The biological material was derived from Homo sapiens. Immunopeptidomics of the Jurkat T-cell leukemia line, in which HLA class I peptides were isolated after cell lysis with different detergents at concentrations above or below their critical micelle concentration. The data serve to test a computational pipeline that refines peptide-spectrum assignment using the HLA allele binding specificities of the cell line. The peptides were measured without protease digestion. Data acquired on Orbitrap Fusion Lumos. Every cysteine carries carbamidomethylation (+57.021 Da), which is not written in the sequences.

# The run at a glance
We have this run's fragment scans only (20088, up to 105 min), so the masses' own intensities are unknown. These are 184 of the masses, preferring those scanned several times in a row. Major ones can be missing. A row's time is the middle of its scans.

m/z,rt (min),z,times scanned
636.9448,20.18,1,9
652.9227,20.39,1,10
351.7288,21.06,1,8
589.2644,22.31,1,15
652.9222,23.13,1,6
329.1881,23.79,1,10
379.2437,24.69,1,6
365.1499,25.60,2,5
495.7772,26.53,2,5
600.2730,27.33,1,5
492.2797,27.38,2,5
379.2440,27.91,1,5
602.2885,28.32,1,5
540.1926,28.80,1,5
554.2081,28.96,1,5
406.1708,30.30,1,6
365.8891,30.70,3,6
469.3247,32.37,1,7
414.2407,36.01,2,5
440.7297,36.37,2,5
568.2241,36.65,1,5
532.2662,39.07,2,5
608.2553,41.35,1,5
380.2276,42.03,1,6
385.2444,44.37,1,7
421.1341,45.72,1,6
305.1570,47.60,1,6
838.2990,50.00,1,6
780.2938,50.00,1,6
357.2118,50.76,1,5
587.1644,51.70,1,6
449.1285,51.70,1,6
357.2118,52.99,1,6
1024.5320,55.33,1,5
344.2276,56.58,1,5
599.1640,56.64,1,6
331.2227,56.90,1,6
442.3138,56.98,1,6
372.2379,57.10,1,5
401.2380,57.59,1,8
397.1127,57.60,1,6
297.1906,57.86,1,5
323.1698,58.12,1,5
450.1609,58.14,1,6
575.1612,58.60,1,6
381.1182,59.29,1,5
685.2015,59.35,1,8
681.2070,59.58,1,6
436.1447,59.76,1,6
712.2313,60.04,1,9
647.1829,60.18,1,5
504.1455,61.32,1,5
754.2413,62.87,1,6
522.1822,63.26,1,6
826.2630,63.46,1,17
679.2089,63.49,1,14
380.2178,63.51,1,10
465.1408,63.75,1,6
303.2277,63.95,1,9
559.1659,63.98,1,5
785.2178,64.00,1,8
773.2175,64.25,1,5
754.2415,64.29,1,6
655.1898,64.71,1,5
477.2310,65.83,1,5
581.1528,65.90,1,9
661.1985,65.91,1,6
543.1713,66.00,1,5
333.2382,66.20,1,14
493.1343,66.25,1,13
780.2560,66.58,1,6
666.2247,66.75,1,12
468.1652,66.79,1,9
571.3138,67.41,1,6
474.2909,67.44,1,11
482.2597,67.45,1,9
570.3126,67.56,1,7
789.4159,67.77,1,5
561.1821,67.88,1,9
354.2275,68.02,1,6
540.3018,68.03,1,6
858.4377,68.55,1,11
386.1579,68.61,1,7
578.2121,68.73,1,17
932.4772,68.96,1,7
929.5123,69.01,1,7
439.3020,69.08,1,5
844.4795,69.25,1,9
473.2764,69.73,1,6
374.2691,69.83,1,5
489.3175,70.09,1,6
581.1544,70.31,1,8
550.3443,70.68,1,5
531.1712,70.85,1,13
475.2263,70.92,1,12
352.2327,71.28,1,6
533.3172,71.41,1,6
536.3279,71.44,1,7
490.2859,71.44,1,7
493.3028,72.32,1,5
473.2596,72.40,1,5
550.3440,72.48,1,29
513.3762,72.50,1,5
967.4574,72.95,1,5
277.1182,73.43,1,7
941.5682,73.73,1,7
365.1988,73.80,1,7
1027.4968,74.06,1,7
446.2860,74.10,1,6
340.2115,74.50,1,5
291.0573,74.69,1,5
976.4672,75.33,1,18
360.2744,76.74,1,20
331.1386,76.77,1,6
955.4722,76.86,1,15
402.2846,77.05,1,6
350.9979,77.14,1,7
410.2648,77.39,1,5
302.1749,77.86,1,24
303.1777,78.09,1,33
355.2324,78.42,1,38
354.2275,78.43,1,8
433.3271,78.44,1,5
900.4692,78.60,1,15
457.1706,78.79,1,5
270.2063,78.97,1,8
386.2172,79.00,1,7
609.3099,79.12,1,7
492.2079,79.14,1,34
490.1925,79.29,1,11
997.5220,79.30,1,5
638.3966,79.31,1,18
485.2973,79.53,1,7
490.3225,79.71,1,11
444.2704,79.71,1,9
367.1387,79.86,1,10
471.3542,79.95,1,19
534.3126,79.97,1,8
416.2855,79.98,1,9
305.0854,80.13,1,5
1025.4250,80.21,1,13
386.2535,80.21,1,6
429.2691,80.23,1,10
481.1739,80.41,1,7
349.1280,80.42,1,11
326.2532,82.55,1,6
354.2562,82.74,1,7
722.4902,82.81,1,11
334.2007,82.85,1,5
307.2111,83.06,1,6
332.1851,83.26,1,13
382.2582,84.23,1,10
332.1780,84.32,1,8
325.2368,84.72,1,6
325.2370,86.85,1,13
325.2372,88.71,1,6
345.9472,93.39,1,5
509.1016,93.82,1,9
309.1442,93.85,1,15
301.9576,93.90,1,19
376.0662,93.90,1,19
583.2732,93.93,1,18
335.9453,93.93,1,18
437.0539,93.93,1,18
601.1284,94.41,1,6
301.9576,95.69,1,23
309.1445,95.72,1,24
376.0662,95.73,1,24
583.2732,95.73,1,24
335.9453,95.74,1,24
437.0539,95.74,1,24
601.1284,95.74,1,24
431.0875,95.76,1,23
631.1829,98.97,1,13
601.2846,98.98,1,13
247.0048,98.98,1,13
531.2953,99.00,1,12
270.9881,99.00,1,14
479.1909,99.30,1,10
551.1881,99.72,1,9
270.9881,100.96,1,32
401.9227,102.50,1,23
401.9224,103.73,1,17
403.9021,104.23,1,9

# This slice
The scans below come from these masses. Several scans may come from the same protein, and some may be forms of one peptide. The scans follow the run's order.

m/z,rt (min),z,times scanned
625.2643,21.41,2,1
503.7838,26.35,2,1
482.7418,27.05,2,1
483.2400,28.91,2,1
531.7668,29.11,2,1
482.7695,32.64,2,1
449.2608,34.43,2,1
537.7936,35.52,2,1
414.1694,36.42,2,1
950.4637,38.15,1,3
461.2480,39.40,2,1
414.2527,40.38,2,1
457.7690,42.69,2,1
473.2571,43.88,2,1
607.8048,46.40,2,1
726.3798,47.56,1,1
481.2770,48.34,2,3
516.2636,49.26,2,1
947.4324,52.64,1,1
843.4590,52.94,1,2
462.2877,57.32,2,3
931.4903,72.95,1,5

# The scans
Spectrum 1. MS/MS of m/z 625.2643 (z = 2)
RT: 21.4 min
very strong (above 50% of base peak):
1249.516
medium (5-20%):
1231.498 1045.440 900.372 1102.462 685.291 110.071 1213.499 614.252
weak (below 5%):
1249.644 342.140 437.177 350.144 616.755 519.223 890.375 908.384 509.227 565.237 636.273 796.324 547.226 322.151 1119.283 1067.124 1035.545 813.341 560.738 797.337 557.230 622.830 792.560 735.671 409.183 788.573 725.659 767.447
Assigned peaks: 342.14 is y3, 557.23 is y5, 614.25 is y6, 685.29 is y7, 813.34 is y8, 900.37 is y9, 519.22 is y10²⁺, 350.14 is b3, 437.18 is b4, 565.24 is b5, 636.27 is b6, 908.38 is b9, 1045.44 is b10, 1102.46 is b11, 796.32 is y8-NH3, 560.74 is y11-H2O²⁺, 547.23 is b5-H2O, 890.38 is b9-H2O, 322.15 is a3, 409.18 is a4, 616.76 is p-NH3²⁺, 1249.52 is p, 110.07 is imm H
Best candidate: (-17.03)-QTHSQAGSQHGE (prob. 0.99)
Source protein: Filaggrin-2 (FLG2, Q5D862), a common contaminant

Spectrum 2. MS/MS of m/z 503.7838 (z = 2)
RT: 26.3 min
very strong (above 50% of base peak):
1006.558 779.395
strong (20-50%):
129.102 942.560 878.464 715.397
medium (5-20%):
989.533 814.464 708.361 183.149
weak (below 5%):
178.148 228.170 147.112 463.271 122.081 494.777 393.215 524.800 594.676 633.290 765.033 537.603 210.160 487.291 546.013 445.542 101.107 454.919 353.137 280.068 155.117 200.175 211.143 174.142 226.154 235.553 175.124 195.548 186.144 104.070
Assigned peaks: 147.11 is y1, 393.22 is y3, 708.36 is y6, 779.40 is y7, 878.46 is y8, 228.17 is b2, 129.10 is y1-H2O, 715.40 is y7-CH4SO, 814.46 is y8-CH4SO, 210.16 is b2-H2O, 211.14 is b2-NH3, 101.11 is a1, 200.18 is a2, 494.78 is p-H2O²⁺, 1006.56 is p
Best candidate: KVASVEM(+15.99)VK (prob. 0.99)
Source protein: Asparagine synthetase [glutamine-hydrolyzing] (ASNS, P08243)

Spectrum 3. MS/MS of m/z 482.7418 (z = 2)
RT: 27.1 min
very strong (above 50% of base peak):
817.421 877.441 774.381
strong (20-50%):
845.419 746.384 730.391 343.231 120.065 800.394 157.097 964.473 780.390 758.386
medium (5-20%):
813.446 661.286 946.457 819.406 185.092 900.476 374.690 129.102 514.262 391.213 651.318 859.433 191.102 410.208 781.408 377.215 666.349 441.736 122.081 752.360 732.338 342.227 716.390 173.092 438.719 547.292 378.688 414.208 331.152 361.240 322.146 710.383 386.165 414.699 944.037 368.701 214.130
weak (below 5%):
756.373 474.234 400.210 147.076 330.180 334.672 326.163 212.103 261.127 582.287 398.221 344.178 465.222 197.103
Assigned peaks: 120.07 is y1, 191.10 is y2, 666.35 is y6, 780.39 is y7, 877.44 is y8, 185.09 is b2, 386.17 is b4, 514.26 is b5, 331.15 is b6²⁺, 774.38 is b7, 845.42 is b8, 173.09 is y2-H2O, 716.39 is y7-CH4SO, 813.45 is y8-CH4SO, 859.43 is y8-H2O, 322.15 is b6-H2O²⁺, 710.38 is b7-CH4SO, 756.37 is b7-H2O, 378.69 is b7-H2O²⁺, 414.21 is b8-H2O²⁺, 414.70 is b8-NH3²⁺, 157.10 is a2, 746.38 is a7, 817.42 is a8, 964.47 is p, 330.18 is int. NSK
Best candidate: SPNSKM(+15.99)LAT (prob. 0.99)
Source protein: U4/U6 small nuclear ribonucleoprotein Prp4 (PRPF4, O43172)

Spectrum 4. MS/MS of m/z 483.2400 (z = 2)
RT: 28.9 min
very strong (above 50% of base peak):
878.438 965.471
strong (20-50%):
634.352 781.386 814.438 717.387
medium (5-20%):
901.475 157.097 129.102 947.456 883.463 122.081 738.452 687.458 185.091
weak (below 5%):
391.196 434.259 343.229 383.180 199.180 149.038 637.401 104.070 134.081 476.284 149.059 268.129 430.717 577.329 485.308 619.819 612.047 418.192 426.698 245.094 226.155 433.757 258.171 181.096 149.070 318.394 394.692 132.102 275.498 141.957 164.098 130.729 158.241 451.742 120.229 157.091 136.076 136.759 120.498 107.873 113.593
Assigned peaks: 132.10 is y1, 476.28 is y4, 577.33 is y5, 634.35 is y6, 781.39 is y7, 391.20 is y7²⁺, 878.44 is y8, 185.09 is b2, 717.39 is y7-CH4SO, 814.44 is y8-CH4SO, 430.72 is y8-H2O²⁺, 268.13 is b3-CH4SO, 157.10 is a2, 965.47 is p, 245.09 is int. PM(+15.99)
Best candidate: SPM(+15.99)GTRSTL (prob. 0.99)
Source protein: Furin (FURIN, P09958) (or a close relative)

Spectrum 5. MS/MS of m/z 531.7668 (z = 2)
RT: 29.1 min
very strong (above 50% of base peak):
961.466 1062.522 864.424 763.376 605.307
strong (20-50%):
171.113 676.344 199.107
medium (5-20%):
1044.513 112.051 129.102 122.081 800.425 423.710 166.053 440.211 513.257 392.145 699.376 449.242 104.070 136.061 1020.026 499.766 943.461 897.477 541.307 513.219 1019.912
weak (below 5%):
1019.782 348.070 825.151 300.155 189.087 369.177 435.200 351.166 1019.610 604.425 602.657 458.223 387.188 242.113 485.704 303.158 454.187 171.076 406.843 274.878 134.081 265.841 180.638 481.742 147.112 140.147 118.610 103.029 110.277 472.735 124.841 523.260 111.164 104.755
Assigned peaks: 166.05 is y1, 605.31 is y5, 303.16 is y5²⁺, 676.34 is y6, 763.38 is y7, 864.42 is y8, 199.11 is b2, 300.16 is b3, 387.19 is b4, 458.22 is b5, 897.48 is b9, 449.24 is b9²⁺, 541.31 is y5-CH4SO, 699.38 is y7-CH4SO, 800.43 is y8-CH4SO, 423.71 is y8-H2O²⁺, 943.46 is y9-H2O, 369.18 is b4-H2O, 440.21 is b5-H2O, 171.11 is a2, 499.77 is p-CH4SO²⁺, 1062.52 is p, 171.08 is int. TS-H2O, 189.09 is int. TS
Best candidate: TPTSAPRSVM(+15.99) (prob. 0.99)
Source protein: Inner centromere protein (INCENP, Q9NQS7)

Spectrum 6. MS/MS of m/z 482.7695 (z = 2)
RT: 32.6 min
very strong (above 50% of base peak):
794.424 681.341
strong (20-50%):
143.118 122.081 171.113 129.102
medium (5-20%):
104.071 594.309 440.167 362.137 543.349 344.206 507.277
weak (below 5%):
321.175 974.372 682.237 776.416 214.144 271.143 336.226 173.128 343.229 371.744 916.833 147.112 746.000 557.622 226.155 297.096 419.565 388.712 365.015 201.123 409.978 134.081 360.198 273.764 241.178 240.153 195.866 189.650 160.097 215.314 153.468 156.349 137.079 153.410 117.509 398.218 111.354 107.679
Assigned peaks: 147.11 is y1, 321.18 is y3, 507.28 is y5, 594.31 is y6, 681.34 is y7, 794.42 is y8, 171.11 is b2, 129.10 is y1-H2O, 776.42 is y8-H2O, 388.71 is y8-H2O²⁺, 143.12 is a2, 173.13 is int. LS-CO, 201.12 is int. LS
Best candidate: AVLSSSVSSK (prob. 0.99)
Source protein: Mitochondrial coenzyme A transporter SLC25A42 (SLC25A42, Q86VD7)

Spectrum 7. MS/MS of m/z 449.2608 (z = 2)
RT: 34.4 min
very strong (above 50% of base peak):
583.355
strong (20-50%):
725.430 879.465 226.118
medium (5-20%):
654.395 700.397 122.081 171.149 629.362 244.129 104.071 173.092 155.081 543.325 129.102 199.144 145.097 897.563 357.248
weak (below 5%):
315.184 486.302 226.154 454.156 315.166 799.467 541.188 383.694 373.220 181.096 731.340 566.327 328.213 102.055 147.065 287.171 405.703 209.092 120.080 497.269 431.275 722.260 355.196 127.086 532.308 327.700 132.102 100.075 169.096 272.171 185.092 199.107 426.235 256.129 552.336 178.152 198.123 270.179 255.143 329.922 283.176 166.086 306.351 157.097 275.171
Assigned peaks: 272.17 is y2, 373.22 is y3, 486.30 is y4, 583.36 is y5, 654.40 is y6, 327.70 is y6²⁺, 725.43 is y7, 173.09 is b2, 244.13 is b3, 315.17 is b4, 255.14 is y2-NH3, 566.33 is y5-NH3, 283.18 is y5-H2O²⁺, 155.08 is b2-H2O, 226.12 is b3-H2O, 145.10 is a2, 287.17 is a4, 169.10 is int. AP, 181.10 is int. TP-H2O, 199.11 is int. TP
Best candidate: ATAAPLTPR (prob. 0.99)
Source protein: Type 2 DNA topoisomerase 6 subunit B-like (TOP6BL, Q8N6T0)

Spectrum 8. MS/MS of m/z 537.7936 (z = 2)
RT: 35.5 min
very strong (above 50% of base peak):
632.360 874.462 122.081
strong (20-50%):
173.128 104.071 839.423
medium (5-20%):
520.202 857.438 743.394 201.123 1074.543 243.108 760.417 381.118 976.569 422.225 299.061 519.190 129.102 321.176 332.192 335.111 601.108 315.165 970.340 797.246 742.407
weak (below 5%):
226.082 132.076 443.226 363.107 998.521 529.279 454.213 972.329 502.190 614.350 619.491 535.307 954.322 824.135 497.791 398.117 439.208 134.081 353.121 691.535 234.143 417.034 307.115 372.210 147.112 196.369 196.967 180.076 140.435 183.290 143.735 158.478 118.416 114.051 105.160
Assigned peaks: 147.11 is y1, 234.14 is y2, 321.18 is y3, 422.23 is y4, 535.31 is y5, 632.36 is y6, 760.42 is y7, 874.46 is y8, 201.12 is b2, 315.17 is b3, 443.23 is b4, 129.10 is y1-H2O, 614.35 is y6-H2O, 742.41 is y7-H2O, 743.39 is y7-NH3, 857.44 is y8-NH3, 173.13 is a2, 529.28 is p-NH3²⁺, 243.11 is int. NQ
Best candidate: SLNQPLTSSK (prob. 0.99)
Source protein: Helicase SRCAP (SRCAP, Q6ZRS2)

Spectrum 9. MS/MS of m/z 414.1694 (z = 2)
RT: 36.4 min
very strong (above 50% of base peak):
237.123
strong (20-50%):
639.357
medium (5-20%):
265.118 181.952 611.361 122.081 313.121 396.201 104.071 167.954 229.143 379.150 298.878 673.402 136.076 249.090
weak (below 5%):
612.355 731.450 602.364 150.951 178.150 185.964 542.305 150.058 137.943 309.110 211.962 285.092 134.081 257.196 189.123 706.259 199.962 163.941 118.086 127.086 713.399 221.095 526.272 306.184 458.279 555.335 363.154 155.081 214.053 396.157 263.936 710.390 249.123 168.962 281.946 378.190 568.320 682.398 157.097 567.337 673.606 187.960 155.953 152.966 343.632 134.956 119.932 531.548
Assigned peaks: nothing assigned
Best candidate: no peptide assigned

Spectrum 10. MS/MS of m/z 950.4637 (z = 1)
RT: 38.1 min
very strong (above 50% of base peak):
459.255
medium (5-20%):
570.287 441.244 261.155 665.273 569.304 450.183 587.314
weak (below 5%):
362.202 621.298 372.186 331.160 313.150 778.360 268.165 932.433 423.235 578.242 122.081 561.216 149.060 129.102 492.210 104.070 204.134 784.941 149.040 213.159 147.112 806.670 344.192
Assigned peaks: 147.11 is y1, 204.13 is y2, 261.16 is y3, 362.20 is y4, 459.26 is y5, 492.21 is b4, 129.10 is y1-H2O, 344.19 is y4-H2O, 441.24 is y5-H2O, 313.15 is int. NPT
Best candidate: YVDNPTGGK (prob. 0.85)
Source protein: Mediator of RNA polymerase II transcription subunit 13-like (MED13L, Q71F56)

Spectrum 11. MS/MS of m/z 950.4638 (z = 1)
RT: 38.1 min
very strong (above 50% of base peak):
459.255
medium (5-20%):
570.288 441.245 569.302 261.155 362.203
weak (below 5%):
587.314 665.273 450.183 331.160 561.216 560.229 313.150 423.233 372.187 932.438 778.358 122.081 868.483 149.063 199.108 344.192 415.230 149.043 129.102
The same precursor as scan 10 and at about the same time. Shared peaks include scan 10's y3, y4 and y5.
Assigned peaks: 261.16 is y3, 362.20 is y4, 459.26 is y5, 129.10 is y1-H2O, 344.19 is y4-H2O, 441.25 is y5-H2O, 932.44 is p-H2O, 199.11 is int. PT, 313.15 is int. NPT
Best candidate: YVDNPTGGK (prob. 0.90)
Source protein: Mediator of RNA polymerase II transcription subunit 13-like (MED13L, Q71F56)

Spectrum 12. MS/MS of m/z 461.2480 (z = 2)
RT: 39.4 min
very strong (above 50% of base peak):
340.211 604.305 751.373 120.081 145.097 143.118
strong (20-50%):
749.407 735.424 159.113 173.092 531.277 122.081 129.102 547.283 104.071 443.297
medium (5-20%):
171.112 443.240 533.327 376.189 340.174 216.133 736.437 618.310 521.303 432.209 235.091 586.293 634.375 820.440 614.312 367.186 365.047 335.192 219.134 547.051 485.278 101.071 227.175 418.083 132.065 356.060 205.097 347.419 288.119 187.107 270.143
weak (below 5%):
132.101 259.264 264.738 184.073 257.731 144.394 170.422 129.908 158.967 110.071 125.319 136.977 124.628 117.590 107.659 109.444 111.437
Assigned peaks: 132.10 is y1, 219.13 is y2, 533.33 is y5, 634.38 is y6, 749.41 is y7, 820.44 is y8, 173.09 is b2, 288.12 is b3, 145.10 is a2, 432.21 is int. DTSK
Best candidate: TADTSKVSL (prob. 0.98)
Source protein: 3-hydroxy-3-methylglutaryl-coenzyme A reductase (HMGCR, P04035)

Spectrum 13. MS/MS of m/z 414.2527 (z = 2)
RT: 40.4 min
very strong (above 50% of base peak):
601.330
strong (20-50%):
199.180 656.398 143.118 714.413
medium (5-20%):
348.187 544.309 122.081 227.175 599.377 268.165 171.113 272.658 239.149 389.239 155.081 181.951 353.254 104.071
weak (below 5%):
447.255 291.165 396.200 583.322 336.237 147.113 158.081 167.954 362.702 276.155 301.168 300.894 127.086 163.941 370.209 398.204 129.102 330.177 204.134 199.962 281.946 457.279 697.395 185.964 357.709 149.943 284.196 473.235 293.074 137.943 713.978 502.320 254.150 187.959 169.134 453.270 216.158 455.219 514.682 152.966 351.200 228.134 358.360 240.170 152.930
Assigned peaks: 147.11 is y1, 204.13 is y2, 291.17 is y3, 348.19 is y4, 447.26 is y5, 544.31 is y6, 272.66 is y6²⁺, 601.33 is y7, 301.17 is y7²⁺, 714.41 is y8, 357.71 is y8²⁺, 227.18 is b2, 284.20 is b3, 129.10 is y1-H2O, 330.18 is y4-H2O, 583.32 is y7-H2O, 199.18 is a2, 127.09 is int. GP-CO, 143.12 is int. LG-CO, 155.08 is int. GP, 171.11 is int. LG, 254.15 is int. GPV, 268.17 is int. LGP, 398.20 is int. PVGSG
Best candidate: LLGPVGSGK (prob. 0.99)
Source protein: Adenylate kinase 8 (AK8, Q96MA6)

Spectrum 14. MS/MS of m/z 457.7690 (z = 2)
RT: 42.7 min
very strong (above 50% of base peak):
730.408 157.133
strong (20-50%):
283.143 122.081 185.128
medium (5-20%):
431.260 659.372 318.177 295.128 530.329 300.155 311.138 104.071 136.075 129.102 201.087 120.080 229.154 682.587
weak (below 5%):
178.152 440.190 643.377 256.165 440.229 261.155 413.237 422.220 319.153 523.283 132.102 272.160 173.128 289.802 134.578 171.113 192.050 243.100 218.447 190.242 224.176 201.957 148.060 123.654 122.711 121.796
Assigned peaks: 261.16 is y2, 318.18 is y3, 431.26 is y4, 530.33 is y5, 659.37 is y6, 730.41 is y7, 185.13 is b2, 256.17 is b3, 129.10 is y1-H2O, 157.13 is a2, 171.11 is int. IG, 201.09 is int. AE, 300.16 is int. AEV, 413.24 is int. IAEV
Best candidate: AIAEVIGNK (prob. 0.99)
Source protein: REST corepressor 2 (RCOR2, Q8IZ40)

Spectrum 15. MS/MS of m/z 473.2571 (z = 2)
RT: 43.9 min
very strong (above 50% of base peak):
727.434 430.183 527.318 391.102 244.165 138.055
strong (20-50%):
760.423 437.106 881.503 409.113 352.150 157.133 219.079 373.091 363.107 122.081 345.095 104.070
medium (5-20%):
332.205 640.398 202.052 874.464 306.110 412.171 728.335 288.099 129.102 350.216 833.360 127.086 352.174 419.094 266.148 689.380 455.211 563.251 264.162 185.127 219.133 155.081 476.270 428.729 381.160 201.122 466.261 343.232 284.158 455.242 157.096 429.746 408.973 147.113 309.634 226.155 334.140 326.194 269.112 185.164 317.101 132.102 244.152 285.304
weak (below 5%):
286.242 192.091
Assigned peaks: 147.11 is y1, 244.17 is y2, 343.23 is y3, 527.32 is y5, 264.16 is y5²⁺, 640.40 is y6, 727.43 is y7, 874.46 is y8, 219.08 is b2, 306.11 is b3, 129.10 is y1-H2O, 226.16 is y2-H2O, 428.73 is y8-H2O²⁺, 155.08 is b2-CH4SO, 288.10 is b3-H2O, 266.15 is int. PSV-H2O, 284.16 is int. PSV
Best candidate: AM(+15.99)SLPSVPK (prob. 0.99)
Source protein: C2 calcium-dependent domain-containing protein 4C (C2CD4C, Q8TF44)

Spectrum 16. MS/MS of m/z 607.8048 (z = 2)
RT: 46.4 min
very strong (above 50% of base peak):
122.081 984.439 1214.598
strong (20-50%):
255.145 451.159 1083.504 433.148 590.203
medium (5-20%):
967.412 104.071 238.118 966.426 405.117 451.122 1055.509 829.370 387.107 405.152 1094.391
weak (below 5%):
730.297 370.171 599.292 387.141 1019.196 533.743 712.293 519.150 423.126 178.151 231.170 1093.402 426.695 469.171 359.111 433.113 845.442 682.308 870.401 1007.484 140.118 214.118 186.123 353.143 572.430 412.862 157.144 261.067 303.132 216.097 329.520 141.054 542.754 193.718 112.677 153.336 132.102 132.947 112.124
Assigned peaks: nothing assigned
Best candidate: no reliable match

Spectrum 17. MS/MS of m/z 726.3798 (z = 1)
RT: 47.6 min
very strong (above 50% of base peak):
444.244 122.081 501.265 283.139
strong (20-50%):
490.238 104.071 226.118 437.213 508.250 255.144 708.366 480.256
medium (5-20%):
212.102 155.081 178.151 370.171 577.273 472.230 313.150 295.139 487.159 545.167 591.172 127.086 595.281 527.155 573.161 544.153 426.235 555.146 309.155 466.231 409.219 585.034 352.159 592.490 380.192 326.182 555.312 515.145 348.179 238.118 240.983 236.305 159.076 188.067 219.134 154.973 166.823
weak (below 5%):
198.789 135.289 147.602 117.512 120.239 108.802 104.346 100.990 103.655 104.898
Assigned peaks: 219.13 is y2, 444.24 is y5, 501.27 is y6, 155.08 is b2, 226.12 is b3, 283.14 is b4, 380.19 is b5, 437.21 is b6, 508.25 is b7, 595.28 is b8, 426.24 is y5-H2O, 490.24 is b7-H2O, 577.27 is b8-H2O, 127.09 is a2, 255.14 is a4, 409.22 is a6, 480.26 is a7, 708.37 is p-H2O, 159.08 is int. AS, 212.10 is int. GPG, 313.15 is int. PGAS
Best candidate: GPAGPGASL (prob. 0.99)
Source protein: Glycerol-3-phosphate phosphatase (PGP, A6NDG6)

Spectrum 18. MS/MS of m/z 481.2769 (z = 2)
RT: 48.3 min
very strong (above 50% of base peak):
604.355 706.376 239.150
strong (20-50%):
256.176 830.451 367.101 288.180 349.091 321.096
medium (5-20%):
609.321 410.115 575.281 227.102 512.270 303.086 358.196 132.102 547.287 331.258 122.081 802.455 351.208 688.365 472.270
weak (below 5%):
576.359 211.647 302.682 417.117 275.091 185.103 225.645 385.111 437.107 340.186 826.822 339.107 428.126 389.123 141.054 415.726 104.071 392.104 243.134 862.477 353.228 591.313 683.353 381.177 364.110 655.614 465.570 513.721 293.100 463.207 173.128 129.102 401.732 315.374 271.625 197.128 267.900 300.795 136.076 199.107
Assigned peaks: 132.10 is y1, 358.20 is y3, 512.27 is y5, 609.32 is y6, 706.38 is y7, 862.48 is y8, 256.18 is b2, 353.23 is b3, 225.65 is b4²⁺, 604.36 is b6, 302.68 is b6²⁺, 351.21 is b7²⁺, 830.45 is b8, 415.73 is b8²⁺, 243.13 is y2-H2O, 340.19 is y3-H2O, 591.31 is y6-H2O, 688.37 is y7-H2O, 239.15 is b2-NH3, 576.36 is a6, 802.46 is a8, 472.27 is p-H2O²⁺, 199.11 is int. PE-CO, 227.10 is int. PE, 381.18 is int. PGPE, 575.28 is int. PPPGPE
Best candidate: VRPPPGPEL (prob. 0.99)
Source protein: Helicase SRCAP (SRCAP, Q6ZRS2)

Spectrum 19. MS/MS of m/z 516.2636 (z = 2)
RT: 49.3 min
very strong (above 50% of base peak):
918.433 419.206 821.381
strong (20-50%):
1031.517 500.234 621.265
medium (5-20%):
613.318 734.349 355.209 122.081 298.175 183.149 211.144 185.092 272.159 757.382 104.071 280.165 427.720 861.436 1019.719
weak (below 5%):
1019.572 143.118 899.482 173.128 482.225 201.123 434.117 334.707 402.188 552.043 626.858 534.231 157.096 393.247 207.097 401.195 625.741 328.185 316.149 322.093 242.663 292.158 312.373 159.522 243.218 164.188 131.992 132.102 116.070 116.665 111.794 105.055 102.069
Assigned peaks: 419.21 is y3, 534.23 is y4, 621.27 is y5, 734.35 is y6, 821.38 is y7, 918.43 is y8, 211.14 is b2, 298.18 is b3, 613.32 is b6, 355.21 is y3-CH4SO, 401.20 is y3-H2O, 757.38 is y7-CH4SO, 280.17 is b3-H2O, 393.25 is b4-H2O, 183.15 is a2, 1031.52 is p, 157.10 is int. PS-CO, 173.13 is int. SI-CO, 185.09 is int. PS, 201.12 is int. SI, 316.15 is int. ISD, 500.23 is int. PSISD
Best candidate: LPSISDPRM(+15.99) (prob. 0.98)
Source protein: Runt-related transcription factor 1 (RUNX1, Q01196)

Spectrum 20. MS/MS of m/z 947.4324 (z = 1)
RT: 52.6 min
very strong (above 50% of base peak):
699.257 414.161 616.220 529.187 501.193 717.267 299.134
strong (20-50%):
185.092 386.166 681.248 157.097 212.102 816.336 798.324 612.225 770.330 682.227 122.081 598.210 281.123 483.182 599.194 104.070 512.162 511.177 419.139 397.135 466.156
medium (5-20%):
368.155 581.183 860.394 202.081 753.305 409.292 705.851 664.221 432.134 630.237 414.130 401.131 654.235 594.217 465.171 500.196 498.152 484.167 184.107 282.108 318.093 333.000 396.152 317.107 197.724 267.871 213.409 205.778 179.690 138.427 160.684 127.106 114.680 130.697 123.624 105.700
Assigned peaks: 860.39 is y8, 185.09 is b2, 299.13 is b3, 386.17 is b4, 501.19 is b5, 616.22 is b6, 717.27 is b7, 816.34 is b8, 368.16 is b4-H2O, 483.18 is b5-H2O, 484.17 is b5-NH3, 598.21 is b6-H2O, 599.19 is b6-NH3, 699.26 is b7-H2O, 798.32 is b8-H2O, 157.10 is a2, 184.11 is int. PN-CO, 202.08 is int. NS, 212.10 is int. PN, 317.11 is int. NSD, 318.09 is int. SDD, 414.16 is int. PNSD, 419.14 is int. SDDT, 432.13 is int. NSDD, 529.19 is int. PNSDD, 630.24 is int. PNSDDT
Best candidate: SPNSDDTVL (prob. 0.99)
Source protein: Armadillo repeat-containing X-linked protein 3 (ARMCX3, Q9UH62)

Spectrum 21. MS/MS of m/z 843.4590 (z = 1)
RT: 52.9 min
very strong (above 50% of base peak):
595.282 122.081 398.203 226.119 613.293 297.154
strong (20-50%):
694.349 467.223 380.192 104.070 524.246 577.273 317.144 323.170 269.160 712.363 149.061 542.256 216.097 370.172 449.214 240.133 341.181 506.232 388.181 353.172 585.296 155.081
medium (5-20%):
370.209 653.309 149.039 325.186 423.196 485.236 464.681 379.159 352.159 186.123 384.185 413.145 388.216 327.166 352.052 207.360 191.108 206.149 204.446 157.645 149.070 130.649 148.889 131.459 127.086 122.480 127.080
Assigned peaks: 155.08 is b2, 226.12 is b3, 297.15 is b4, 398.20 is b5, 485.24 is b6, 542.26 is b7, 613.29 is b8, 712.36 is b9, 380.19 is b5-H2O, 467.22 is b6-H2O, 524.25 is b7-H2O, 595.28 is b8-H2O, 694.35 is b9-H2O, 127.09 is a2, 269.16 is a4, 370.21 is a5, 585.30 is a8, 216.10 is int. SGA, 240.13 is int. PAA, 317.14 is int. ATSG, 341.18 is int. PAAT
Best candidate: GPAATSGAVL (prob. 0.99)
Source protein: 26S proteasome non-ATPase regulatory subunit 8 (PSMD8, P48556)

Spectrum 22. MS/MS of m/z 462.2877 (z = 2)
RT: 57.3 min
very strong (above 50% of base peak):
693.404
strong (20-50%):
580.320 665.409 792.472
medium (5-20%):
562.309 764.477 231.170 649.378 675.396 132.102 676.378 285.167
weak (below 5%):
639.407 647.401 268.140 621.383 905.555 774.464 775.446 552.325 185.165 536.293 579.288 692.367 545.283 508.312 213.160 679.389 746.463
Assigned peaks: 132.10 is y1, 231.17 is y2, 639.41 is y6, 285.17 is b2, 580.32 is b5, 693.40 is b6, 792.47 is b7, 213.16 is y2-H2O, 268.14 is b2-NH3, 562.31 is b5-H2O, 675.40 is b6-H2O, 676.38 is b6-NH3, 774.46 is b7-H2O, 775.45 is b7-NH3, 552.33 is a5, 665.41 is a6, 764.48 is a7, 508.31 is int. PPTIV
Best candidate: QRPPTIVL (prob. 0.98)
Source protein: E3 ubiquitin-protein ligase RLIM (RLIM, Q9NVW2)

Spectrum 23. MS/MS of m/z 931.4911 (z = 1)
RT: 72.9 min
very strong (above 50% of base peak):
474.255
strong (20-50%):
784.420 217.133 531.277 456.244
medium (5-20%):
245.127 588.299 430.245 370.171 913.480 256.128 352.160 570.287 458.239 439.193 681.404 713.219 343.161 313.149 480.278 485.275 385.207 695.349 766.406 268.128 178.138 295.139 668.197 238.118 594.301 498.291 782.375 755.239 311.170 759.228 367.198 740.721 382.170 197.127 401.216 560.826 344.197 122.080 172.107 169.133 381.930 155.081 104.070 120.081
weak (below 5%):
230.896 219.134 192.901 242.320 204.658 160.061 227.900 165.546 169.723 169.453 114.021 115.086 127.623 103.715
Assigned peaks: 219.13 is y2, 474.26 is y5, 531.28 is y6, 588.30 is y7, 784.42 is y9, 245.13 is b2, 344.20 is b3, 401.22 is b4, 458.24 is b5, 456.24 is y5-H2O, 570.29 is y7-H2O, 766.41 is y9-H2O, 594.30 is b7-H2O, 695.35 is b8-H2O, 782.38 is b9-H2O, 217.13 is a2, 430.25 is a5, 913.48 is p-H2O, 155.08 is int. GP, 169.13 is int. PV-CO, 197.13 is int. PV, 238.12 is int. PGT-H2O, 256.13 is int. PGT, 311.17 is int. PVGG, 313.15 is int. GPGT, 343.16 is int. PGTS, 120.08 is imm F
Best candidate: FPVGGPGTSL (prob. 0.99)
Source protein: Cysteine--tRNA ligase, cytoplasmic (CARS1, P49589)

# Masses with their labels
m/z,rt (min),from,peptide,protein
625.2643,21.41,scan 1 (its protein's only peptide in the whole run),(-17.03)-QTHSQAGSQHGE,"FLG2, a contaminant (rests on one peptide)"
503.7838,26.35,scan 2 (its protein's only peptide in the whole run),KVASVEM(+15.99)VK,ASNS (rests on one peptide)
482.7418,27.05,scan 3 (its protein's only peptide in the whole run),SPNSKM(+15.99)LAT,PRPF4 (rests on one peptide)
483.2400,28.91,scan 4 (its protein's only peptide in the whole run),SPM(+15.99)GTRSTL,FURIN (or a close relative) (rests on one peptide)
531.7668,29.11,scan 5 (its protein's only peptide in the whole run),TPTSAPRSVM(+15.99),INCENP (rests on one peptide)
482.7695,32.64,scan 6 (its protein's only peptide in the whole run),AVLSSSVSSK,SLC25A42 (rests on one peptide)
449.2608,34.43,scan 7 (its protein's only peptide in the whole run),ATAAPLTPR,TOP6BL (rests on one peptide)
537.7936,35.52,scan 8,SLNQPLTSSK,SRCAP
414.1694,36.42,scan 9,unknown,-
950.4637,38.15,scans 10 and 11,YVDNPTGGK,MED13L
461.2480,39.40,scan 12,TADTSKVSL,HMGCR
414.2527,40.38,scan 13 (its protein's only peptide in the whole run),LLGPVGSGK,AK8 (rests on one peptide)
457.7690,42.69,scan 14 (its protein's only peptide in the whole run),AIAEVIGNK,RCOR2 (rests on one peptide)
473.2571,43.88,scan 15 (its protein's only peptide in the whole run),AM(+15.99)SLPSVPK,C2CD4C (rests on one peptide)
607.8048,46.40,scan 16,unknown,-
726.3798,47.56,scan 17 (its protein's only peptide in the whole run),GPAGPGASL,PGP (rests on one peptide)
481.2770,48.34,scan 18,VRPPPGPEL,SRCAP
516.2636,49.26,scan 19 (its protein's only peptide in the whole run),LPSISDPRM(+15.99),RUNX1 (rests on one peptide)
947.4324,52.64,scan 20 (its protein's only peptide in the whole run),SPNSDDTVL,ARMCX3 (rests on one peptide)
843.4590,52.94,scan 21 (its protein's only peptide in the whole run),GPAATSGAVL,PSMD8 (rests on one peptide)
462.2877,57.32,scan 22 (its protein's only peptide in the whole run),QRPPTIVL,RLIM (rests on one peptide)
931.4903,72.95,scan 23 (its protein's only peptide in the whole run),FPVGGPGTSL,CARS1 (rests on one peptide)

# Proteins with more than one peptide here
- Scans 8 and 18: 2 peptides of Helicase SRCAP (SRCAP, Q6ZRS2). These scans cover residues 250-259 and 1024-1032 of its 3230 residues.